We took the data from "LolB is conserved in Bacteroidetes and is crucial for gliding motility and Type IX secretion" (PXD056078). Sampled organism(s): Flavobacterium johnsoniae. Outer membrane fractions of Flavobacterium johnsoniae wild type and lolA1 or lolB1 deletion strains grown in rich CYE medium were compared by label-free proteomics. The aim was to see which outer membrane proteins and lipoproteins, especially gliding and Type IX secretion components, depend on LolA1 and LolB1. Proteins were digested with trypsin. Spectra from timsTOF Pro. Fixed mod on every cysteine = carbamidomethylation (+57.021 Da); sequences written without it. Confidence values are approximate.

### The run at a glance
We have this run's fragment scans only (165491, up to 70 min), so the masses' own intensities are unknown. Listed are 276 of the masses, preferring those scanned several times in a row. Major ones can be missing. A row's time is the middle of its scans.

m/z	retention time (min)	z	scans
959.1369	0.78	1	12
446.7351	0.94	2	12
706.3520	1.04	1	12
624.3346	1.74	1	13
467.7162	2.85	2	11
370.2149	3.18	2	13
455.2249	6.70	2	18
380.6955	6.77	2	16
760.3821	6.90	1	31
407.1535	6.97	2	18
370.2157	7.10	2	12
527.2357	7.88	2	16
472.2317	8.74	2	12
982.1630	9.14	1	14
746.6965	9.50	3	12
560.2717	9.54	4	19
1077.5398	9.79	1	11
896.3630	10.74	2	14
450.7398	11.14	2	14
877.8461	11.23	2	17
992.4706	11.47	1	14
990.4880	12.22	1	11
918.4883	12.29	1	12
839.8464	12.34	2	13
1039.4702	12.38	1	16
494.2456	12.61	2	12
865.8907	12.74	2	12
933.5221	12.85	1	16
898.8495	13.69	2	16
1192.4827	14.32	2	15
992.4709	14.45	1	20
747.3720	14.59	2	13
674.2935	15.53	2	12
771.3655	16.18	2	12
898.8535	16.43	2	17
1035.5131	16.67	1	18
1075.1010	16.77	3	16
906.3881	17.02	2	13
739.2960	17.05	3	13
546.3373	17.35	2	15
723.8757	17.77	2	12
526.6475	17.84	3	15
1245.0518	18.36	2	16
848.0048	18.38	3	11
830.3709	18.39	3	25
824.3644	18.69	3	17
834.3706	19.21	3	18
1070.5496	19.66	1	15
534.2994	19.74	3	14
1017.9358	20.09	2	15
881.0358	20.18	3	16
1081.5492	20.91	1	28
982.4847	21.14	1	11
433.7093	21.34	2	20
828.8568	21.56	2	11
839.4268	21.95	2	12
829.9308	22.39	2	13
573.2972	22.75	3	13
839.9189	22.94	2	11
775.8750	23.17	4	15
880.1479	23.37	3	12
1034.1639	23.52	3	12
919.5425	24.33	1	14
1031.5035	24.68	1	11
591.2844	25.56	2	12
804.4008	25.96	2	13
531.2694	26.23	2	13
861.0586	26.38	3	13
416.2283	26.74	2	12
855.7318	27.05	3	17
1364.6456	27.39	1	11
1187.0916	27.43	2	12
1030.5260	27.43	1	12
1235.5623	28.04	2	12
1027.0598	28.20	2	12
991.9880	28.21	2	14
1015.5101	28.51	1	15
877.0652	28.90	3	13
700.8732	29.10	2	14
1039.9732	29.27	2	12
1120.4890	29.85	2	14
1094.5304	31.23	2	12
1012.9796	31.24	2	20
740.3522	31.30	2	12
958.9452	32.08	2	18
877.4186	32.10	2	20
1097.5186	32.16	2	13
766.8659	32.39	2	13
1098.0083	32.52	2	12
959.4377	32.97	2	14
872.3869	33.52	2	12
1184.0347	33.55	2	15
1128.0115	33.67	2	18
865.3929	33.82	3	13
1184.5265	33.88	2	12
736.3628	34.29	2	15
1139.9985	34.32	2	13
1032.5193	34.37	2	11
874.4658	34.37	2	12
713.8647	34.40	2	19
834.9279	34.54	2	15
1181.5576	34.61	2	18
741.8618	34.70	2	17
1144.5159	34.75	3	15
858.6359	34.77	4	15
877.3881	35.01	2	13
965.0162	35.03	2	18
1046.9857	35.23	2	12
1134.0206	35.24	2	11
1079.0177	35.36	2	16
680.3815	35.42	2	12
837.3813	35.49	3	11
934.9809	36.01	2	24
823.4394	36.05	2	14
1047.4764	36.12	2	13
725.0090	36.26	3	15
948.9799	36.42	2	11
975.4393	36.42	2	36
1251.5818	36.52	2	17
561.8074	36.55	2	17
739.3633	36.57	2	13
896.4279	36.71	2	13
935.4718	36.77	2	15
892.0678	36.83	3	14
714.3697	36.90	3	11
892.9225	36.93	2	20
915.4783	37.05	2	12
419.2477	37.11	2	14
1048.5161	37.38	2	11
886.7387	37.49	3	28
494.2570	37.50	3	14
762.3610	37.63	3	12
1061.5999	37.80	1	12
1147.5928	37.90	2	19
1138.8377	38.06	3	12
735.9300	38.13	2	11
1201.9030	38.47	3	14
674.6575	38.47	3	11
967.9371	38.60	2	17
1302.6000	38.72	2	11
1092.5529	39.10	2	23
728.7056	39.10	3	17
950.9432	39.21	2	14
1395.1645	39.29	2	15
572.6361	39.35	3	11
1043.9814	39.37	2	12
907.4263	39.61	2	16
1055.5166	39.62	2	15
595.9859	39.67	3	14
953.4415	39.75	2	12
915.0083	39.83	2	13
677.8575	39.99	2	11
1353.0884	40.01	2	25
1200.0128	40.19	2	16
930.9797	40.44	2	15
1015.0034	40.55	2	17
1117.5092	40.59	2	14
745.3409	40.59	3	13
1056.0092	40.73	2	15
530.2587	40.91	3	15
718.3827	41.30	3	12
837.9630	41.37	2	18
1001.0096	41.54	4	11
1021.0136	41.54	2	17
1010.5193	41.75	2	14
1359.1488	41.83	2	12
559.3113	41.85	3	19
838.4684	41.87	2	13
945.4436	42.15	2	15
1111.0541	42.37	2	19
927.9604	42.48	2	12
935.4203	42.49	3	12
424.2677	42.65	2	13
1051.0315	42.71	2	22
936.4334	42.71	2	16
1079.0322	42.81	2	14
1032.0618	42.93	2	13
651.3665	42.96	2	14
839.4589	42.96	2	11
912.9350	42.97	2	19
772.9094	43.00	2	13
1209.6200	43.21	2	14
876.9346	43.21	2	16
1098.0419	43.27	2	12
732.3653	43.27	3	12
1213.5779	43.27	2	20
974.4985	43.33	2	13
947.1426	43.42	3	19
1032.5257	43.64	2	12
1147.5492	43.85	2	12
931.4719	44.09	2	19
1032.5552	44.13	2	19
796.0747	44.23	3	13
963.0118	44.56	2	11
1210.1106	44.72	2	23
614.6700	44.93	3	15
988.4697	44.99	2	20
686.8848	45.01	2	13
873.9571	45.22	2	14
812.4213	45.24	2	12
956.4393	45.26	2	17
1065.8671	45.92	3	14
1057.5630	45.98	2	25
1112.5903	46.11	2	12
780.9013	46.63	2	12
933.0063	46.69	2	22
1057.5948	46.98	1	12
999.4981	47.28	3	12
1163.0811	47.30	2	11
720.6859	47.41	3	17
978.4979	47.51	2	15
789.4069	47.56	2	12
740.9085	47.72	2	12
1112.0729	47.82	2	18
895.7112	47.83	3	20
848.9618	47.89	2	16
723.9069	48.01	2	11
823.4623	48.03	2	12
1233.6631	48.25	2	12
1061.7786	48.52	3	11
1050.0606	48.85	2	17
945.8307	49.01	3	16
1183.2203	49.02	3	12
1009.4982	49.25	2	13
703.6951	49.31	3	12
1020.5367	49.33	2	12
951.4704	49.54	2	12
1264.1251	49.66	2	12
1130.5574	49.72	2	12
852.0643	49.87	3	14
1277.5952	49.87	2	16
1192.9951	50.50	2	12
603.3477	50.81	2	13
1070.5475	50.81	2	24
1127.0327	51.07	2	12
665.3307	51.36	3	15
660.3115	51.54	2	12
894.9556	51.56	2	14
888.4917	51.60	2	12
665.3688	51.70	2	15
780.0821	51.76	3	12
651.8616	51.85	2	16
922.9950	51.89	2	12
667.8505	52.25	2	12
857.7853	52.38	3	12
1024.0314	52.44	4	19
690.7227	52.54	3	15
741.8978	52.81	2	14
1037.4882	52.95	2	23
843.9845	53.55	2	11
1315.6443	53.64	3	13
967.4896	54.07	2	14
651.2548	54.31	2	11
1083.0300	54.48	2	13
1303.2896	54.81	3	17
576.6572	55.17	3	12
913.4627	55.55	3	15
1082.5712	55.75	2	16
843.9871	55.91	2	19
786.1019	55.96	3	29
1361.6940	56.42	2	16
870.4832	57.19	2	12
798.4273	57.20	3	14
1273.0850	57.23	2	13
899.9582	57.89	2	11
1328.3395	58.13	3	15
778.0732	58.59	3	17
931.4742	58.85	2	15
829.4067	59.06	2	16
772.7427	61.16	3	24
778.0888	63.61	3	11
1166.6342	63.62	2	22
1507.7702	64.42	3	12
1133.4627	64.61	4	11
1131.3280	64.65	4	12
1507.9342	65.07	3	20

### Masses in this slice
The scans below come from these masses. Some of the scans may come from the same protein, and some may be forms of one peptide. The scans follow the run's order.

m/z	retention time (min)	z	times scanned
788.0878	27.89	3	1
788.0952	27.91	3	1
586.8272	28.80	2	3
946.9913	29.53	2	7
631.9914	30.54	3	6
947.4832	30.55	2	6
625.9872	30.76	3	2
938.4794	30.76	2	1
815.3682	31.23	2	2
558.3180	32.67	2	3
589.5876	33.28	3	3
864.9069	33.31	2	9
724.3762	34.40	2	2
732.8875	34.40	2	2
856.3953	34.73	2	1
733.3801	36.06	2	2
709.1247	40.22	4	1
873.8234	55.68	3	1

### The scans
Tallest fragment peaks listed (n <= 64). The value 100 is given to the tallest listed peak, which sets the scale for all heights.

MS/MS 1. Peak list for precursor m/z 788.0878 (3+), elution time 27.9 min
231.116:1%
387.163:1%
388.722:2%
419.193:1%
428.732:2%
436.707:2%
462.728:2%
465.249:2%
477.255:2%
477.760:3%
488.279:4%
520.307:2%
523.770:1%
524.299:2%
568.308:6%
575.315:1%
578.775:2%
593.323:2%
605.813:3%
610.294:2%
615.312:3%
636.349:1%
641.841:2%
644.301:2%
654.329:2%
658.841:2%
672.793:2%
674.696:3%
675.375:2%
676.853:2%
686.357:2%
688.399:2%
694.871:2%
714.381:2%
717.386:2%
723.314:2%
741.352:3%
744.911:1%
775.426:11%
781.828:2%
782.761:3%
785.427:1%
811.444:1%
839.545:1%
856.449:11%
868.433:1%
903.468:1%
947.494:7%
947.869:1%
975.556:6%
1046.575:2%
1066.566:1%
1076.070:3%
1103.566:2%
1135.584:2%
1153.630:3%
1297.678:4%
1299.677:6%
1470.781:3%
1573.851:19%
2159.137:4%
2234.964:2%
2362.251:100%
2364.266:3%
Assignments: 575.315 y5, 688.399 y6, 775.426 y7, 975.556 y9, 488.279 y9(2+), 1046.575 y10, 903.468 y17(2+), 785.427 b7, 856.449 b8, 428.732 b8(2+), 477.255 b9(2+), 1153.630 b11, 658.841 b12(2+), 2159.137 b20, 744.911 y14-H2O(2+), 1066.566 y20-H2O(2+), 568.308 b11-H2O(2+), 1299.677 b12-NH3, 1470.781 b14-H2O, 2362.251 precursor, 387.163 internal SNNA
Call: IVEKSNNAPISYATVSLKENGK (firm)

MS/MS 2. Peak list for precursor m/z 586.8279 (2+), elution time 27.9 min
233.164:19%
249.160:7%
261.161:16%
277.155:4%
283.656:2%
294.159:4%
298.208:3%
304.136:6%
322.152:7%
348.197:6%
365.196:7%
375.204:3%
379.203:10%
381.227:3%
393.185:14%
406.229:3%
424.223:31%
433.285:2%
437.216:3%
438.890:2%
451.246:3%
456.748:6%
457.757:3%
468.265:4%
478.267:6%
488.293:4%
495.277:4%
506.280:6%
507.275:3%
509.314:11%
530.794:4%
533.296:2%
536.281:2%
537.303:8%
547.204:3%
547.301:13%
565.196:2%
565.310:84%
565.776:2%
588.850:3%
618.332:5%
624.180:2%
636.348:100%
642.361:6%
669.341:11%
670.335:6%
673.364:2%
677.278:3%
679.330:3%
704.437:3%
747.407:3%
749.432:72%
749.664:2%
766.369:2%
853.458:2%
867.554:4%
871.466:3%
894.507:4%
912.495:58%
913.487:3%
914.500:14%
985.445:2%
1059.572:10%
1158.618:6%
Assignments: 381.227 y3, 468.265 y4, 565.310 y5, 636.348 y6, 749.432 y7, 912.495 y8, 456.748 y8(2+), 1059.572 y9, 261.161 b2, 424.223 b3, 537.303 b4, 547.301 y5-H2O, 618.332 y6-H2O, 233.164 a2, 509.314 a4, 249.160 internal YI-CO, 277.155 internal YI, 322.152 internal PSH
Call: LFYIAPSHPK (firm)

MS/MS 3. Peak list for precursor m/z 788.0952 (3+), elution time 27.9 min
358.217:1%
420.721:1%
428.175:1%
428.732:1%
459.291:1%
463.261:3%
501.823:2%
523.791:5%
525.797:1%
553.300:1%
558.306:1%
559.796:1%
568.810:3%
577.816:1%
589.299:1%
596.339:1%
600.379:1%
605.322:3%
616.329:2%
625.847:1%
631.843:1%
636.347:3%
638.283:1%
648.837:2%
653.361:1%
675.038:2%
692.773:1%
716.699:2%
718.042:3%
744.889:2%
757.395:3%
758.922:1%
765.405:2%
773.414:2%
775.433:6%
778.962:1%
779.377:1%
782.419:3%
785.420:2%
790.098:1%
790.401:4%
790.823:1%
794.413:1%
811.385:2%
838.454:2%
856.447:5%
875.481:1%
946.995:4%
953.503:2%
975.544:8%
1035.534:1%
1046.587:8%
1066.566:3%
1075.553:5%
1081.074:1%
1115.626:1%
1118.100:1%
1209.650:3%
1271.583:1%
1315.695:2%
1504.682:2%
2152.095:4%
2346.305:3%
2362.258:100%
Same precursor as scan 1 and at about the same time. The peaks in common include scan 1's b7, b8, b8(2+), y7, y9 and y10.
Assignments: 775.433 y7, 975.544 y9, 1046.587 y10, 523.791 y10(2+), 1209.650 y11, 605.322 y11(2+), 648.837 y12(2+), 946.995 y18(2+), 1075.553 y20(2+), 785.420 b7, 856.447 b8, 428.732 b8(2+), 953.503 b9, 744.889 b14(2+), 794.413 b15(2+), 1066.566 y20-H2O(2+), 653.361 b6-H2O, 838.454 b8-H2O, 568.810 b11-NH3(2+), 782.419 precursor-NH3(3+), 2362.258 precursor
Call: IVEKSNNAPISYATVSLKENGK (firm)

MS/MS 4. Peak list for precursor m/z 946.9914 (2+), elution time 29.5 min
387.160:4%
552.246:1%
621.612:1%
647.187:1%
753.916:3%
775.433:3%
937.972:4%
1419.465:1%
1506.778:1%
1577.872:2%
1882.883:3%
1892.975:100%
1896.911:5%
Assignments: 775.433 y7, 753.916 y14(2+), 1577.872 y15, 387.160 b4, 937.972 precursor-H2O(2+), 1892.975 precursor
Call: SNNAPISYATVSLKENGK (tentative)

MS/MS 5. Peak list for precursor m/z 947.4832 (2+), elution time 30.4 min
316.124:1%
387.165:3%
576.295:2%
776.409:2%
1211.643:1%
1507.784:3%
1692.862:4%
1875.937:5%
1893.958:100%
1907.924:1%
Assignments: 576.295 y5, 776.409 y7, 1507.784 y14, 1692.862 y16, 316.124 b3, 387.165 b4
Call: SNNAPISYATVSLKEN(+0.98)GK (fair)

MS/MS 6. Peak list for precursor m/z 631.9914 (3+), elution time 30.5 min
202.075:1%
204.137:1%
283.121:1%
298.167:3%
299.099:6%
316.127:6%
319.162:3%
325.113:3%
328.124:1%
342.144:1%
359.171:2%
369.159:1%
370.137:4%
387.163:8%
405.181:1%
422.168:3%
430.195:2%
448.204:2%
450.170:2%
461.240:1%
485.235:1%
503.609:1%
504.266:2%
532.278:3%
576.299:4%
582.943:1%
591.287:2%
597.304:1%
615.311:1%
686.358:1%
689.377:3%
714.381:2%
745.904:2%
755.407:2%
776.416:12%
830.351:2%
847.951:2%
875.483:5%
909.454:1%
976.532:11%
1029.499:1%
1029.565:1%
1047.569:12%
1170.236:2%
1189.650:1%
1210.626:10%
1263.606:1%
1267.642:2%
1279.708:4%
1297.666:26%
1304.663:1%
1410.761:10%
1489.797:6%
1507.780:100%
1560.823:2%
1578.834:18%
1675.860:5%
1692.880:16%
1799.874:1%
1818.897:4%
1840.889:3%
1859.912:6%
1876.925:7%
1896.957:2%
Assignments: 204.137 y2, 319.162 y3, 448.204 y4, 576.299 y5, 689.377 y6, 776.416 y7, 875.483 y8, 976.532 y9, 1047.569 y10, 1210.626 y11, 1297.666 y12, 1410.761 y13, 1578.834 y15, 1692.880 y16, 316.127 b3, 387.163 b4, 597.304 b6, 430.195 y4-H2O, 1029.565 y10-H2O, 1489.797 y14-H2O, 1560.823 y15-H2O, 1675.860 y16-NH3, 299.099 b3-NH3, 370.137 b4-NH3, 461.240 internal PISY, 532.278 internal PISYA
Call: SNNAPISYATVSLKEN(+0.98)GK (firm)

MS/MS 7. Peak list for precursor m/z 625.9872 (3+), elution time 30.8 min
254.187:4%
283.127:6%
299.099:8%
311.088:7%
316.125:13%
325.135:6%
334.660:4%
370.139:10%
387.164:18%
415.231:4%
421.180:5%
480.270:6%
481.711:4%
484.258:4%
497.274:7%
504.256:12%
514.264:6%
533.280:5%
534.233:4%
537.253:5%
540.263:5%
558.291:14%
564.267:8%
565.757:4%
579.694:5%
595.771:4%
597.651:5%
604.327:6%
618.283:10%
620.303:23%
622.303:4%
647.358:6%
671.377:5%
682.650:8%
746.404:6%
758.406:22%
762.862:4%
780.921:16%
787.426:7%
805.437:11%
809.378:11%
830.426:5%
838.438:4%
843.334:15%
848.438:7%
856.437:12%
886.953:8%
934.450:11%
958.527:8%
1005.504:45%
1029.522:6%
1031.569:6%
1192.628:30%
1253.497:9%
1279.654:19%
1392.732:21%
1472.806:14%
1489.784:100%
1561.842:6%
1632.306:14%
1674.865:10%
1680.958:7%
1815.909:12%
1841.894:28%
Compared with scan 6, this peptide measures about 18.01 Da lighter. The peaks in common include that scan's b3 and b4. Shifted by that mass: scan 6's y5 to 558.291, y6 to 671.377, y7 to 758.406, y9 to 958.527, y11 to 1192.628.
Assignments: 558.291 y5, 671.377 y6, 758.406 y7, 958.527 y9, 1192.628 y11, 1279.654 y12, 1392.732 y13, 1489.784 y14, 780.921 y15(2+), 1674.865 y16, 316.125 b3, 387.164 b4, 299.099 b3-NH3, 370.139 b4-NH3, 620.303 precursor-NH3(3+)
Call: SNNAPISYATVSLKEN(-17.03)GK (fair)

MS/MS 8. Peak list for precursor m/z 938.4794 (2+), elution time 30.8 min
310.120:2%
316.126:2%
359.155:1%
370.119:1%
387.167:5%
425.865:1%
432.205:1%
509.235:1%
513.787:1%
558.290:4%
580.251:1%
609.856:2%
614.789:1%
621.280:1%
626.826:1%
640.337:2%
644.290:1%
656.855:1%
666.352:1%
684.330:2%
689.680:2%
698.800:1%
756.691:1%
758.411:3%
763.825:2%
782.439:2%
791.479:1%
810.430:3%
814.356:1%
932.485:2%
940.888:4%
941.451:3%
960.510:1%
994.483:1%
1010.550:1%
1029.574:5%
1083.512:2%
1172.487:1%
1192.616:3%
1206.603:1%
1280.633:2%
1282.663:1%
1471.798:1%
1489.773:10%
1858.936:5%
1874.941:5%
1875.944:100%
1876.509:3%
Assignments: 558.290 y5, 758.411 y7, 1029.574 y10, 1192.616 y11, 640.337 y12(2+), 1489.773 y14, 316.126 b3, 387.167 b4, 684.330 b7, 1471.798 y14-H2O, 1875.944 precursor
Call: SNNAPISYATVSLKEN(-17.03)GK (speculative)

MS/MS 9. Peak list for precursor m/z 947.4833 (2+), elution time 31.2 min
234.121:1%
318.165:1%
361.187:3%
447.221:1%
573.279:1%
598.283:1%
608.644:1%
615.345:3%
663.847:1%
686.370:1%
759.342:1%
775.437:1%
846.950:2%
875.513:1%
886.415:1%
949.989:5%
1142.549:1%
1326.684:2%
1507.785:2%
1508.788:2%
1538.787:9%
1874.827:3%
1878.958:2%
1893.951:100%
Assignments: 447.221 y4, 775.437 y7, 846.950 y16(2+), 598.283 b6, 1893.951 precursor
Call: SNN(+0.98)APISYATVSLKENGK (speculative); SN(+0.98)NAPISYATVSLKENGK (speculative)
Positional isomers that this scan does not fully resolve.

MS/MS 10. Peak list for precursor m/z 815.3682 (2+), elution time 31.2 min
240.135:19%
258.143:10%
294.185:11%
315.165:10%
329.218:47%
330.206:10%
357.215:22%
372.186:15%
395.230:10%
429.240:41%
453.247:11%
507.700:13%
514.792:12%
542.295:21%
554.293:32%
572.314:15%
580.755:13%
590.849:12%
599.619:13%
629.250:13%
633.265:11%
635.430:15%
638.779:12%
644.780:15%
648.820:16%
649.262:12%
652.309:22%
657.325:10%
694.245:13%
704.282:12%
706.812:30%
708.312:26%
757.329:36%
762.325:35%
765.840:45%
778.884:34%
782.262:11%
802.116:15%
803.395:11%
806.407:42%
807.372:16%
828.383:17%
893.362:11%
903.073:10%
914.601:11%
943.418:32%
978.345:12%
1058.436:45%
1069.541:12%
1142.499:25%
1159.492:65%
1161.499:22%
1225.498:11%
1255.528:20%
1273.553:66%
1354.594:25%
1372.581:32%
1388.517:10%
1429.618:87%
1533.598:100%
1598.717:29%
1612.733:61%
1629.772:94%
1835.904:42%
Assignments: 294.185 y2, 395.230 y3, 542.295 y4, 657.325 y5, 828.383 y7, 943.418 y8, 1058.436 y9, 1159.492 y10, 1273.553 y11, 1372.581 y12, 1429.618 y13, 765.840 y14(2+), 258.143 b3, 357.215 b4, 572.314 b6, 1255.528 y11-H2O, 1354.594 y12-H2O, 706.812 y13-NH3(2+), 757.329 y14-NH3(2+), 240.135 b3-H2O, 453.247 b5-H2O, 554.293 b6-H2O, 329.218 a4, 315.165 internal VNT, 372.186 internal TGVN
Call: VTGVNTDDNGDFTFK (firm)

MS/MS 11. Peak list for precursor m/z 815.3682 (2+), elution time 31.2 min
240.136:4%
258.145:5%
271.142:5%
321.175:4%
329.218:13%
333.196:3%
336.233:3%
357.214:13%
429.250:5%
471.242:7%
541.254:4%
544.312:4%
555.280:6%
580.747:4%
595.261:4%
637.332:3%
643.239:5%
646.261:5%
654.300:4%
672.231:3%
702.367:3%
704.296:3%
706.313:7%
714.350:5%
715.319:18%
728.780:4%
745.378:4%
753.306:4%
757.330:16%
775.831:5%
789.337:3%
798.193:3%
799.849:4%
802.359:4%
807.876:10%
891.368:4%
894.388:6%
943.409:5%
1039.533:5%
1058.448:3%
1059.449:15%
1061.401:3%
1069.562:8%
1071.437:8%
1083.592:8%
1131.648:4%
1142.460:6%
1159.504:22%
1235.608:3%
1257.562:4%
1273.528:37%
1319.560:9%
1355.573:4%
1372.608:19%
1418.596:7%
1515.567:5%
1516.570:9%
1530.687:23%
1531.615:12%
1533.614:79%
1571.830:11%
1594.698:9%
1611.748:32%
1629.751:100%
Same precursor as scan 10 and at about the same time. Shared peaks include scan 10's b3, b4, y8, y9, y10, y11 and y12.
Assignments: 714.350 y6, 943.409 y8, 1058.448 y9, 1159.504 y10, 1273.528 y11, 1372.608 y12, 715.319 y13(2+), 1530.687 y14, 258.145 b3, 357.214 b4, 802.359 b8, 1142.460 y10-NH3, 1355.573 y12-NH3, 706.313 y13-H2O(2+), 757.330 y14-NH3(2+), 240.136 b3-H2O, 555.280 b6-NH3, 1071.437 b11-NH3, 1319.560 b13-NH3, 329.218 a4, 1629.751 precursor, 271.142 internal GVN
Call: VTGVNTDDNGDFTFK (firm)

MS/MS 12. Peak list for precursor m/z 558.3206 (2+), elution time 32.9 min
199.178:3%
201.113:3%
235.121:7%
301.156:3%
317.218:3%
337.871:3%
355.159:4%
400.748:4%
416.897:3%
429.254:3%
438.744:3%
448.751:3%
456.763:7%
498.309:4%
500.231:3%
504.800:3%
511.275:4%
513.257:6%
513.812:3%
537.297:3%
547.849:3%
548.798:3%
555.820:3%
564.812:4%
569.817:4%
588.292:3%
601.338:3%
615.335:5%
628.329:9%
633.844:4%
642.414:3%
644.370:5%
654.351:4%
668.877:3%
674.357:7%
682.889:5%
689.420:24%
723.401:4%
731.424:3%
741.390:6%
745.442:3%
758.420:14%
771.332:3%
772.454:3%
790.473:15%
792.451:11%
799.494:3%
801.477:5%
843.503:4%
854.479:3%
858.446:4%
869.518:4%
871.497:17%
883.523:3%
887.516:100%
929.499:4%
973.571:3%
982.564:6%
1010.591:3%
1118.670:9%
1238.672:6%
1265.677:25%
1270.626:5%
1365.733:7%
Assignments: 689.420 y6, 790.473 y7, 887.516 y8, 654.351 b6, 772.454 y7-H2O, 869.518 y8-H2O, 628.329 internal PTNITT
Call: DIPTNITTIK (good)

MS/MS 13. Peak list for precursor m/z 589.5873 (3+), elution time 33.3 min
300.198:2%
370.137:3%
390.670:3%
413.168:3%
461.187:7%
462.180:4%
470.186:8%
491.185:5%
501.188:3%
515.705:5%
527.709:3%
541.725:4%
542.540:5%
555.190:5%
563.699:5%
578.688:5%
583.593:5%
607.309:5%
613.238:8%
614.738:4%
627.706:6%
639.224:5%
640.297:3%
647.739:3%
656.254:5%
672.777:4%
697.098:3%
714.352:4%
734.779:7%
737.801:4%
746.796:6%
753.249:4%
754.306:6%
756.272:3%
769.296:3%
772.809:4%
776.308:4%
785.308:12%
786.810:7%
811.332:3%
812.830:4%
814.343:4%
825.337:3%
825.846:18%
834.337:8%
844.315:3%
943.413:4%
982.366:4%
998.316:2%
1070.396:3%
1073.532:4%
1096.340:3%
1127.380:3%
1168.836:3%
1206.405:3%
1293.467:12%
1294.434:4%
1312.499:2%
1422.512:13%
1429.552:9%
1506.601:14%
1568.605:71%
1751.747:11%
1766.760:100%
Assignments: 714.352 y6, 491.185 y8(2+), 656.254 y11(2+), 1568.605 y14, 834.337 y15(2+), 640.297 y5-NH3, 1293.467 y11-H2O, 1294.434 y11-NH3, 647.739 y11-NH3(2+), 776.308 y14-NH3(2+), 825.337 y15-H2O(2+), 825.846 y15-NH3(2+), 583.593 precursor-H2O(3+), 1766.760 precursor
Call: VVTGVNTDDNGDFTFK plus a calcium ion in place of two protons (+37.947 Da), site not determined (speculative)

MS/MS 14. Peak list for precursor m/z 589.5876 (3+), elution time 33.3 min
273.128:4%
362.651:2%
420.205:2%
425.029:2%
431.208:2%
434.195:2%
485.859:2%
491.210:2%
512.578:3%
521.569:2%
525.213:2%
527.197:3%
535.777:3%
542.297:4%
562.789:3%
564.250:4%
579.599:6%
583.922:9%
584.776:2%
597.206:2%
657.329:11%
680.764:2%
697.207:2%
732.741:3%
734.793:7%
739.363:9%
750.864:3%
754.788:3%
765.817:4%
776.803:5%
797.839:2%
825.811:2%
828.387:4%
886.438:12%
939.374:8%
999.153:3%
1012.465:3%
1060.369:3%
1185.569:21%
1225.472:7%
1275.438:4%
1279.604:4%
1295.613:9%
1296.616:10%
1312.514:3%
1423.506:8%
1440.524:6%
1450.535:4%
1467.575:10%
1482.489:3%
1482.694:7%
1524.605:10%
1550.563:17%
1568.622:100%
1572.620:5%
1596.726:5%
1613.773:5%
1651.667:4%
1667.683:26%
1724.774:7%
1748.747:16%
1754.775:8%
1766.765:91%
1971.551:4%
Assignments: 542.297 y4, 657.329 y5, 828.387 y7, 1467.575 y13, 1568.622 y14, 1667.683 y15, 939.374 b9, 1225.472 b12, 1450.535 y13-NH3, 583.922 precursor-NH3(3+), 1766.765 precursor
Call: VVTGVNTDDNGDFTFK, carrying a calcium ion in place of two protons (+37.947 Da) at an undetermined site (speculative)

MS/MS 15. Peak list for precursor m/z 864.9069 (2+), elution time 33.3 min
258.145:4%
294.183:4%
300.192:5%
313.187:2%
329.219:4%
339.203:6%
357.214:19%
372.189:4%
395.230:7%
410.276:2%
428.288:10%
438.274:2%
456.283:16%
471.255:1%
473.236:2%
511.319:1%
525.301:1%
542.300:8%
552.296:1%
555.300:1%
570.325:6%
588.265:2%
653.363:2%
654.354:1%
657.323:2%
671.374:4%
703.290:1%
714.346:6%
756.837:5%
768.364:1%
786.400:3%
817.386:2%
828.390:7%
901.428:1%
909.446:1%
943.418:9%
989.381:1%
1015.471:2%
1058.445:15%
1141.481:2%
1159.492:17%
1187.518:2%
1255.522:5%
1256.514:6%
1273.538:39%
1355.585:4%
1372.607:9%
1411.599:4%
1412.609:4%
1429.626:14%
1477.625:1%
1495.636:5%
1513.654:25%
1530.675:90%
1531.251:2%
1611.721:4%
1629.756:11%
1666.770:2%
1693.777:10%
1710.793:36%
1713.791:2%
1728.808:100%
Relative to scan 10, the neutral mass is about 99.08 Da heavier. Shared peaks include that scan's y5, y7, y8, y9, y10, y11, y12 and y13. Shifted by that mass: that scan's b3 to 357.214 (b4 here), b4 to 456.283 (b5 here).
Assignments: 294.183 y2, 395.230 y3, 542.300 y4, 657.323 y5, 714.346 y6, 828.390 y7, 943.418 y8, 1058.445 y9, 1159.492 y10, 1273.538 y11, 1372.607 y12, 1429.626 y13, 1530.675 y14, 1629.756 y15, 300.192 b3, 357.214 b4, 456.283 b5, 570.325 b6, 671.374 b7, 786.400 b8, 901.428 b9, 1015.471 b10, 1187.518 b12, 1141.481 y10-H2O, 1255.522 y11-H2O, 1256.514 y11-NH3, 1355.585 y12-NH3, 1412.609 y13-NH3, 1513.654 y14-NH3, 756.837 y14-H2O(2+), 1611.721 y15-H2O, 339.203 b4-H2O, 438.274 b5-H2O, 653.363 b7-H2O, 329.219 a4, 428.288 a5, 1728.808 precursor, 258.145 internal VTG, 372.189 internal TGVN
Call: VVTGVNTDDNGDFTFK (firm)

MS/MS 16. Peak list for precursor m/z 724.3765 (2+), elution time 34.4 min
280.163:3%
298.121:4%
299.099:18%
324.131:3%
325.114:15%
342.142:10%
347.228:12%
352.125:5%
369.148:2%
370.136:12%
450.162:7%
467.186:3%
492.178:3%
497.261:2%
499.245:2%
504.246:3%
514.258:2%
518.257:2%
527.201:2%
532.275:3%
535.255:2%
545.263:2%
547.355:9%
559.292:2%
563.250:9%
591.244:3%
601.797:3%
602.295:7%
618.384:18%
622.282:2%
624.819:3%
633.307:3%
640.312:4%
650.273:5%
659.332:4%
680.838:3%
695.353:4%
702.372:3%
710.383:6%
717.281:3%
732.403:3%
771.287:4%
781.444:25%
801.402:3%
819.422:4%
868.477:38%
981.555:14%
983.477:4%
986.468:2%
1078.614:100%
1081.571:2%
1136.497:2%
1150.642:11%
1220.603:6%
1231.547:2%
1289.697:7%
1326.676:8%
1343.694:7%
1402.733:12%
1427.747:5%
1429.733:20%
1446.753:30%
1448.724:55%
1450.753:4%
Assignments: 347.228 y3, 618.384 y6, 781.444 y7, 868.477 y8, 981.555 y9, 1078.614 y10, 299.099 b3, 370.136 b4, 467.186 b5, 1343.694 y13-NH3, 352.125 b4-H2O, 450.162 b5-NH3, 563.250 b6-NH3, 650.273 b7-NH3, 342.142 a4, 532.275 internal PISYA
Call: SN(-17.03)NAPISYATVSIK (speculative); SN(-17.03)NAPISYATVSLK (speculative); SNN(-17.03)APISYATVSIK (speculative)

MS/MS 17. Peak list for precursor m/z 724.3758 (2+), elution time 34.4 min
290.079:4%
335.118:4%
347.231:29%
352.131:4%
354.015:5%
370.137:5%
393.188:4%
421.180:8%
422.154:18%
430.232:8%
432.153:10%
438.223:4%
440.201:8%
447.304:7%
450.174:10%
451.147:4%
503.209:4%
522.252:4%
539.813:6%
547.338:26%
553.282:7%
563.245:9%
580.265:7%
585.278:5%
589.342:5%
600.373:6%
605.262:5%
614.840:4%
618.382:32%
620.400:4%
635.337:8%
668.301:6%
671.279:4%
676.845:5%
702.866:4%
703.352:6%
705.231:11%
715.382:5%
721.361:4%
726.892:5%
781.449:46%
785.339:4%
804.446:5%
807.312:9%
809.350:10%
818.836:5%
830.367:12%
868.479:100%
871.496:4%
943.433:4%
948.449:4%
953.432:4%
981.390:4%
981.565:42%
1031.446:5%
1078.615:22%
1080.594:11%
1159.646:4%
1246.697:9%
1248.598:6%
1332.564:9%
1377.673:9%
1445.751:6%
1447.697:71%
Assignments: 347.231 y3, 547.338 y5, 618.382 y6, 781.449 y7, 868.479 y8, 981.565 y9, 1078.615 y10, 539.813 y10(2+), 370.137 b4, 580.265 b6, 830.367 b8, 600.373 y6-H2O, 352.131 b4-H2O, 563.245 b6-NH3, 715.382 precursor-H2O(2+)
Call: SN(-17.03)NAPISYATVSIK (speculative); SN(-17.03)NAPISYATVSLK (speculative); SNN(-17.03)APISYATVSIK (speculative)

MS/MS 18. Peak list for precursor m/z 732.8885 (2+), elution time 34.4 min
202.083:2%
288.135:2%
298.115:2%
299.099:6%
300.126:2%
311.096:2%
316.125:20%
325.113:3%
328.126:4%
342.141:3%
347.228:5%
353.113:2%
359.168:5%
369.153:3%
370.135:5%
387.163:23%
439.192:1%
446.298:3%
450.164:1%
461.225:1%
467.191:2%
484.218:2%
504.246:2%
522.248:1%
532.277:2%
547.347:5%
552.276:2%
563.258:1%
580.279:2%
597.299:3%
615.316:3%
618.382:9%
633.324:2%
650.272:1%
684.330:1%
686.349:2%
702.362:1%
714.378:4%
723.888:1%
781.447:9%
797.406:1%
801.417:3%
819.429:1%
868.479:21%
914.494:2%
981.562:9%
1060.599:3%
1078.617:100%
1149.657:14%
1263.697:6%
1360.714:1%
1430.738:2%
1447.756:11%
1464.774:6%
Assignments: 347.228 y3, 446.298 y4, 547.347 y5, 618.382 y6, 781.447 y7, 868.479 y8, 981.562 y9, 1078.617 y10, 1149.657 y11, 1263.697 y12, 202.083 b2, 316.125 b3, 387.163 b4, 484.218 b5, 597.299 b6, 684.330 b7, 1060.599 y10-H2O, 1360.714 y13-NH3, 298.115 b3-H2O, 299.099 b3-NH3, 369.153 b4-H2O, 370.135 b4-NH3, 467.191 b5-NH3, 580.279 b6-NH3, 288.135 a3, 359.168 a4, 723.888 precursor-H2O(2+), 1464.774 precursor, 532.277 internal PISYA, 633.324 internal PISYAT
Call: SNNAPISYATVSIK (tentative); SNNAPISYATVSLK (tentative)
The I/L forms fit the peaks equally well.

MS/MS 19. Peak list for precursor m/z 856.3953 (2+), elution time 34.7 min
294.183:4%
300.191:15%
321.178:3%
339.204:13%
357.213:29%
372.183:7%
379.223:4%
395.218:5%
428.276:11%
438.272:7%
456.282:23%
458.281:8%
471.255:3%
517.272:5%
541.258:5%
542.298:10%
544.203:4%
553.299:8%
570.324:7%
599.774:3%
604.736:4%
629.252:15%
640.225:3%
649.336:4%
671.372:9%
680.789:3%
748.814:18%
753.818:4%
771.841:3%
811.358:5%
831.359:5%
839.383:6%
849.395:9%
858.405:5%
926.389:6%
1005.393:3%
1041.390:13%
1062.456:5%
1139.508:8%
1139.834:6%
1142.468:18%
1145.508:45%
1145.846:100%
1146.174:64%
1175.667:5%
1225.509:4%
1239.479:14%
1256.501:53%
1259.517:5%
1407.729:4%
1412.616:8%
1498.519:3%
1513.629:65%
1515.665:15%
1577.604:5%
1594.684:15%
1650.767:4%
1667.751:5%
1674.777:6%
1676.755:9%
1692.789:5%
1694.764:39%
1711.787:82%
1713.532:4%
Relative to scan 15, this peptide measures about 17.02 Da lighter. Shared peaks include scan 15's b3, b4, b5, b6, b7, y2 and y4. Moved by the same mass: scan 15's y7 to 811.358, y8 to 926.389, y10 to 1142.468, y11 to 1256.501, y13 to 1412.616.
Assignments: 294.183 y2, 542.298 y4, 811.358 y7, 926.389 y8, 1142.468 y10, 1256.501 y11, 1412.616 y13, 1513.629 y14, 300.191 b3, 357.213 b4, 456.282 b5, 570.324 b6, 671.372 b7, 1239.479 y11-NH3, 748.814 y14-NH3(2+), 1594.684 y15-H2O, 339.204 b4-H2O, 438.272 b5-H2O, 553.299 b6-NH3, 1711.787 precursor
Call: VVTGVNTDDN(-17.03)GDFTFK (fair)

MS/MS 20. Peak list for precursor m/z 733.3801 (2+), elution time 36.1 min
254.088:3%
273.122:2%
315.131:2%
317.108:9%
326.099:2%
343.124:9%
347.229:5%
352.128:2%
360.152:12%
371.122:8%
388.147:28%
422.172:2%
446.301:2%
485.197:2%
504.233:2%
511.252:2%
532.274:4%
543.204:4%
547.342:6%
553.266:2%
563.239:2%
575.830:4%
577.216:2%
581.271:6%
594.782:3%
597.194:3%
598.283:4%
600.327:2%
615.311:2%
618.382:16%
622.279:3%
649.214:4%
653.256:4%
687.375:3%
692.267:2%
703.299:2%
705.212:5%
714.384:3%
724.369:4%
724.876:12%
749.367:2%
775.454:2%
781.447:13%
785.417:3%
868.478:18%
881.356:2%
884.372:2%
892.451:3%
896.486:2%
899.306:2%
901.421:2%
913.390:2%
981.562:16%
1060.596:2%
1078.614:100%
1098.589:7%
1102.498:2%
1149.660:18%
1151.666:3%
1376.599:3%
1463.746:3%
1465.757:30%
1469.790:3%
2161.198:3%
Assignments: 347.229 y3, 446.301 y4, 547.342 y5, 618.382 y6, 781.447 y7, 868.478 y8, 981.562 y9, 1078.614 y10, 1149.660 y11, 317.108 b3, 388.147 b4, 485.197 b5, 598.283 b6, 1060.596 y10-H2O, 371.122 b4-NH3, 1102.498 b11-NH3, 360.152 a4, 724.369 precursor-H2O(2+), 1465.757 precursor, 532.274 internal PISYA
Call: SN(+0.98)NAPISYATVSIK (tentative); SN(+0.98)NAPISYATVSLK (tentative); SNN(+0.98)APISYATVSIK (speculative)

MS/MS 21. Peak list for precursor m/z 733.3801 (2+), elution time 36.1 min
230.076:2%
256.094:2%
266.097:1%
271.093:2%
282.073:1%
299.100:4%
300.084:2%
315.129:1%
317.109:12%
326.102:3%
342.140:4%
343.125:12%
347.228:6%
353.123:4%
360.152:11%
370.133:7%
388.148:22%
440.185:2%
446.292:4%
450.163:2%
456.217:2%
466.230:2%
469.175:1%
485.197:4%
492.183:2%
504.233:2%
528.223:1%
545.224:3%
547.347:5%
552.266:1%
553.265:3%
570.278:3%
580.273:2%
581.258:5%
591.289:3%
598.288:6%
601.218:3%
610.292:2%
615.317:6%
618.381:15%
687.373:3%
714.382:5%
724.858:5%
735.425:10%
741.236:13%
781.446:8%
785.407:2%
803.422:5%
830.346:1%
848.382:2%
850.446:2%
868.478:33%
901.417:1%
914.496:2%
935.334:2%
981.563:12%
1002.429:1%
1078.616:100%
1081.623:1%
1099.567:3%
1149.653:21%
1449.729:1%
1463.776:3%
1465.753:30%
Assignments: 347.228 y3, 446.292 y4, 547.347 y5, 618.381 y6, 781.446 y7, 868.478 y8, 981.563 y9, 1078.616 y10, 1149.653 y11, 317.109 b3, 388.148 b4, 485.197 b5, 598.288 b6, 848.382 b8, 299.100 b3-H2O, 300.084 b3-NH3, 370.133 b4-H2O, 580.273 b6-H2O, 581.258 b6-NH3, 901.417 b9-H2O, 360.152 a4, 724.858 precursor-NH3(2+), 1465.753 precursor, 230.076 internal N(+0.98)N
Call: SN(+0.98)NAPISYATVSIK (tentative); SNN(+0.98)APISYATVSIK (speculative); SNN(+0.98)APISYATVSLK (speculative)

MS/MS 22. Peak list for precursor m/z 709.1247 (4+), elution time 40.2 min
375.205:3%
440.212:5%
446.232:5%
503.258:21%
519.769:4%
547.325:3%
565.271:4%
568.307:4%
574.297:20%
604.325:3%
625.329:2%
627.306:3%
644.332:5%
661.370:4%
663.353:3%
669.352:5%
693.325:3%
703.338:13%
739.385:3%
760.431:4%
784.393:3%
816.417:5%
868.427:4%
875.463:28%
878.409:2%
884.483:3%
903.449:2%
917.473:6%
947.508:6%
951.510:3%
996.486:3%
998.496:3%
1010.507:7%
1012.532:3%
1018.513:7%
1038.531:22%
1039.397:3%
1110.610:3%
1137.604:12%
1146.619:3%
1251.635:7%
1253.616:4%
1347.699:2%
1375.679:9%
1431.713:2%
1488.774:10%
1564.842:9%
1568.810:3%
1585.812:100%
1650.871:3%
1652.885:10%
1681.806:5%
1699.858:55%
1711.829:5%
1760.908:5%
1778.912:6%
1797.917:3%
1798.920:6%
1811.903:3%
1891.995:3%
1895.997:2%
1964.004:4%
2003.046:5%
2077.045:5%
Assignments: 375.205 y3, 446.232 y4, 503.258 y5, 574.297 y6, 703.338 y7, 816.417 y8, 917.473 y9, 1018.513 y10, 1146.619 y11, 1797.917 b16-NH3, 1798.920 b16-NH3 iso1
Call: KLSTVNVDYVNPLNEKTTLEAGAEAR selected as M+1 (tentative); KLSTVNVDYVN(+0.98)PLNEKTTLEAGAEAR (speculative); KLSTVN(+0.98)VDYVNPLNEKTTLEAGAEAR (speculative); KLSTVNVDYVNPLN(+0.98)EKTTLEAGAEAR (speculative)
Deamidation and a 13C precursor both add about 1 Da.

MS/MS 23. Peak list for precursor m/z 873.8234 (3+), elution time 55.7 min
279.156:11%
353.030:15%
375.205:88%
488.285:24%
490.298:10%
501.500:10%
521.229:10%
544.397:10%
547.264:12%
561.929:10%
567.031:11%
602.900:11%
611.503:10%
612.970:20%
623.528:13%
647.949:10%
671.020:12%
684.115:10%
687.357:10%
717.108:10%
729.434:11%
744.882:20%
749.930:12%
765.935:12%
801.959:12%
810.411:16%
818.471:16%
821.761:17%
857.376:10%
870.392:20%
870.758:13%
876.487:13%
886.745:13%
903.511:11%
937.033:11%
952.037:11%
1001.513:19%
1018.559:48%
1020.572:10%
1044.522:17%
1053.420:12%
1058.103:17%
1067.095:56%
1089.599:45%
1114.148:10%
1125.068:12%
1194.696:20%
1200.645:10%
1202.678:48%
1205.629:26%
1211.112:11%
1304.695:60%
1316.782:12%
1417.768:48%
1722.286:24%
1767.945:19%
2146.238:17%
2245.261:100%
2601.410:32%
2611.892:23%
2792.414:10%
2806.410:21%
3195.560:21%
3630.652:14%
Assignments: 375.205 y3, 488.285 y4, 729.434 y6, 1018.559 y9, 1089.599 y10, 1202.678 y11, 810.411 b7, 1205.629 b11, 1304.695 b12, 1417.768 b13, 765.935 b14(2+), 2245.261 b21
Call: QNKPNDLPANIVIIATTSQILPMK (good)

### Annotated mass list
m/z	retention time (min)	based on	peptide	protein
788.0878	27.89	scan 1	IVEKSNNAPISYATVSLKENGK	TonB-dependent receptor, plug (A5FND7)
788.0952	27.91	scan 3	IVEKSNNAPISYATVSLKENGK	TonB-dependent receptor, plug (A5FND7)
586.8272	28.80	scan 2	LFYIAPSHPK	Lactate utilization protein B/C (A0A1M5PEW1)
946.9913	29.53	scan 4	SNNAPISYATVSLKENGK (uncertain)	TonB-dependent receptor, plug (A5FND7), if the peptide is right
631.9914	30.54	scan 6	SNNAPISYATVSLKEN(+0.98)GK	TonB-dependent receptor, plug (A5FND7)
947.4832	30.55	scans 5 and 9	SNNAPISYATVSLKEN(+0.98)GK (uncertain)	TonB-dependent receptor, plug (A5FND7), if the peptide is right
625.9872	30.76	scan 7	SNNAPISYATVSLKEN(-17.03)GK (uncertain)	TonB-dependent receptor, plug (A5FND7), if the peptide is right
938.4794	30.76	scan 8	SNNAPISYATVSLKEN(-17.03)GK (only a guess)	TonB-dependent receptor, plug (A5FND7), if the peptide is right
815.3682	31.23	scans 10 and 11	VTGVNTDDNGDFTFK	TonB-dependent receptor, plug (A5FND7)
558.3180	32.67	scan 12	DIPTNITTIK	Lactate utilization protein B/C (A0A1M5PEW1)
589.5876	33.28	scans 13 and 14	VVTGVNTDDNGDFTFK with a calcium ion in place of two protons (+37.947 Da); the site is not settled (only a guess)	TonB-dependent receptor, plug (A5FND7), if the peptide is right
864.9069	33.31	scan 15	VVTGVNTDDNGDFTFK	TonB-dependent receptor, plug (A5FND7)
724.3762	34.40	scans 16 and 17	SN(-17.03)NAPISYATVSIK (only a guess)	TonB-dependent receptor, plug (A5FND7), if the peptide is right
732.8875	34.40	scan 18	SNNAPISYATVSIK (I or L uncertain)	TonB-dependent receptor, plug (A5FND7)
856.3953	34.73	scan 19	VVTGVNTDDN(-17.03)GDFTFK (uncertain)	TonB-dependent receptor, plug (A5FND7), if the peptide is right
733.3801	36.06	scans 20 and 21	SN(+0.98)NAPISYATVSIK (site uncertain)	TonB-dependent receptor, plug (A5FND7)
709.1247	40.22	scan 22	KLSTVNVDYVNPLNEKTTLEAGAEAR selected as M+1 (uncertain)	a variant or close relative of TonB-dependent receptor, plug (A5FND7)
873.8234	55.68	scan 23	QNKPNDLPANIVIIATTSQILPMK	Lactate utilization protein B/C (A0A1M5PEW1)

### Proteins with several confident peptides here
- Scans 1, 3, 6, 10, 11, 15, 18, 20, 21 and 22: 6 peptides of TonB-dependent receptor, plug (Fjoh_0252, A5FND7) or of its close relatives. Scans 4, 5, 7, 8, 9, 13, 14, 16, 17 and 19 may belong here too.
- Scans 2, 12 and 23: 3 peptides of Lactate utilization protein B/C (SAMN05444388_105346, A0A1M5PEW1). These scans cover residues 93-102, 127-150 and 164-173 of its 201 residues.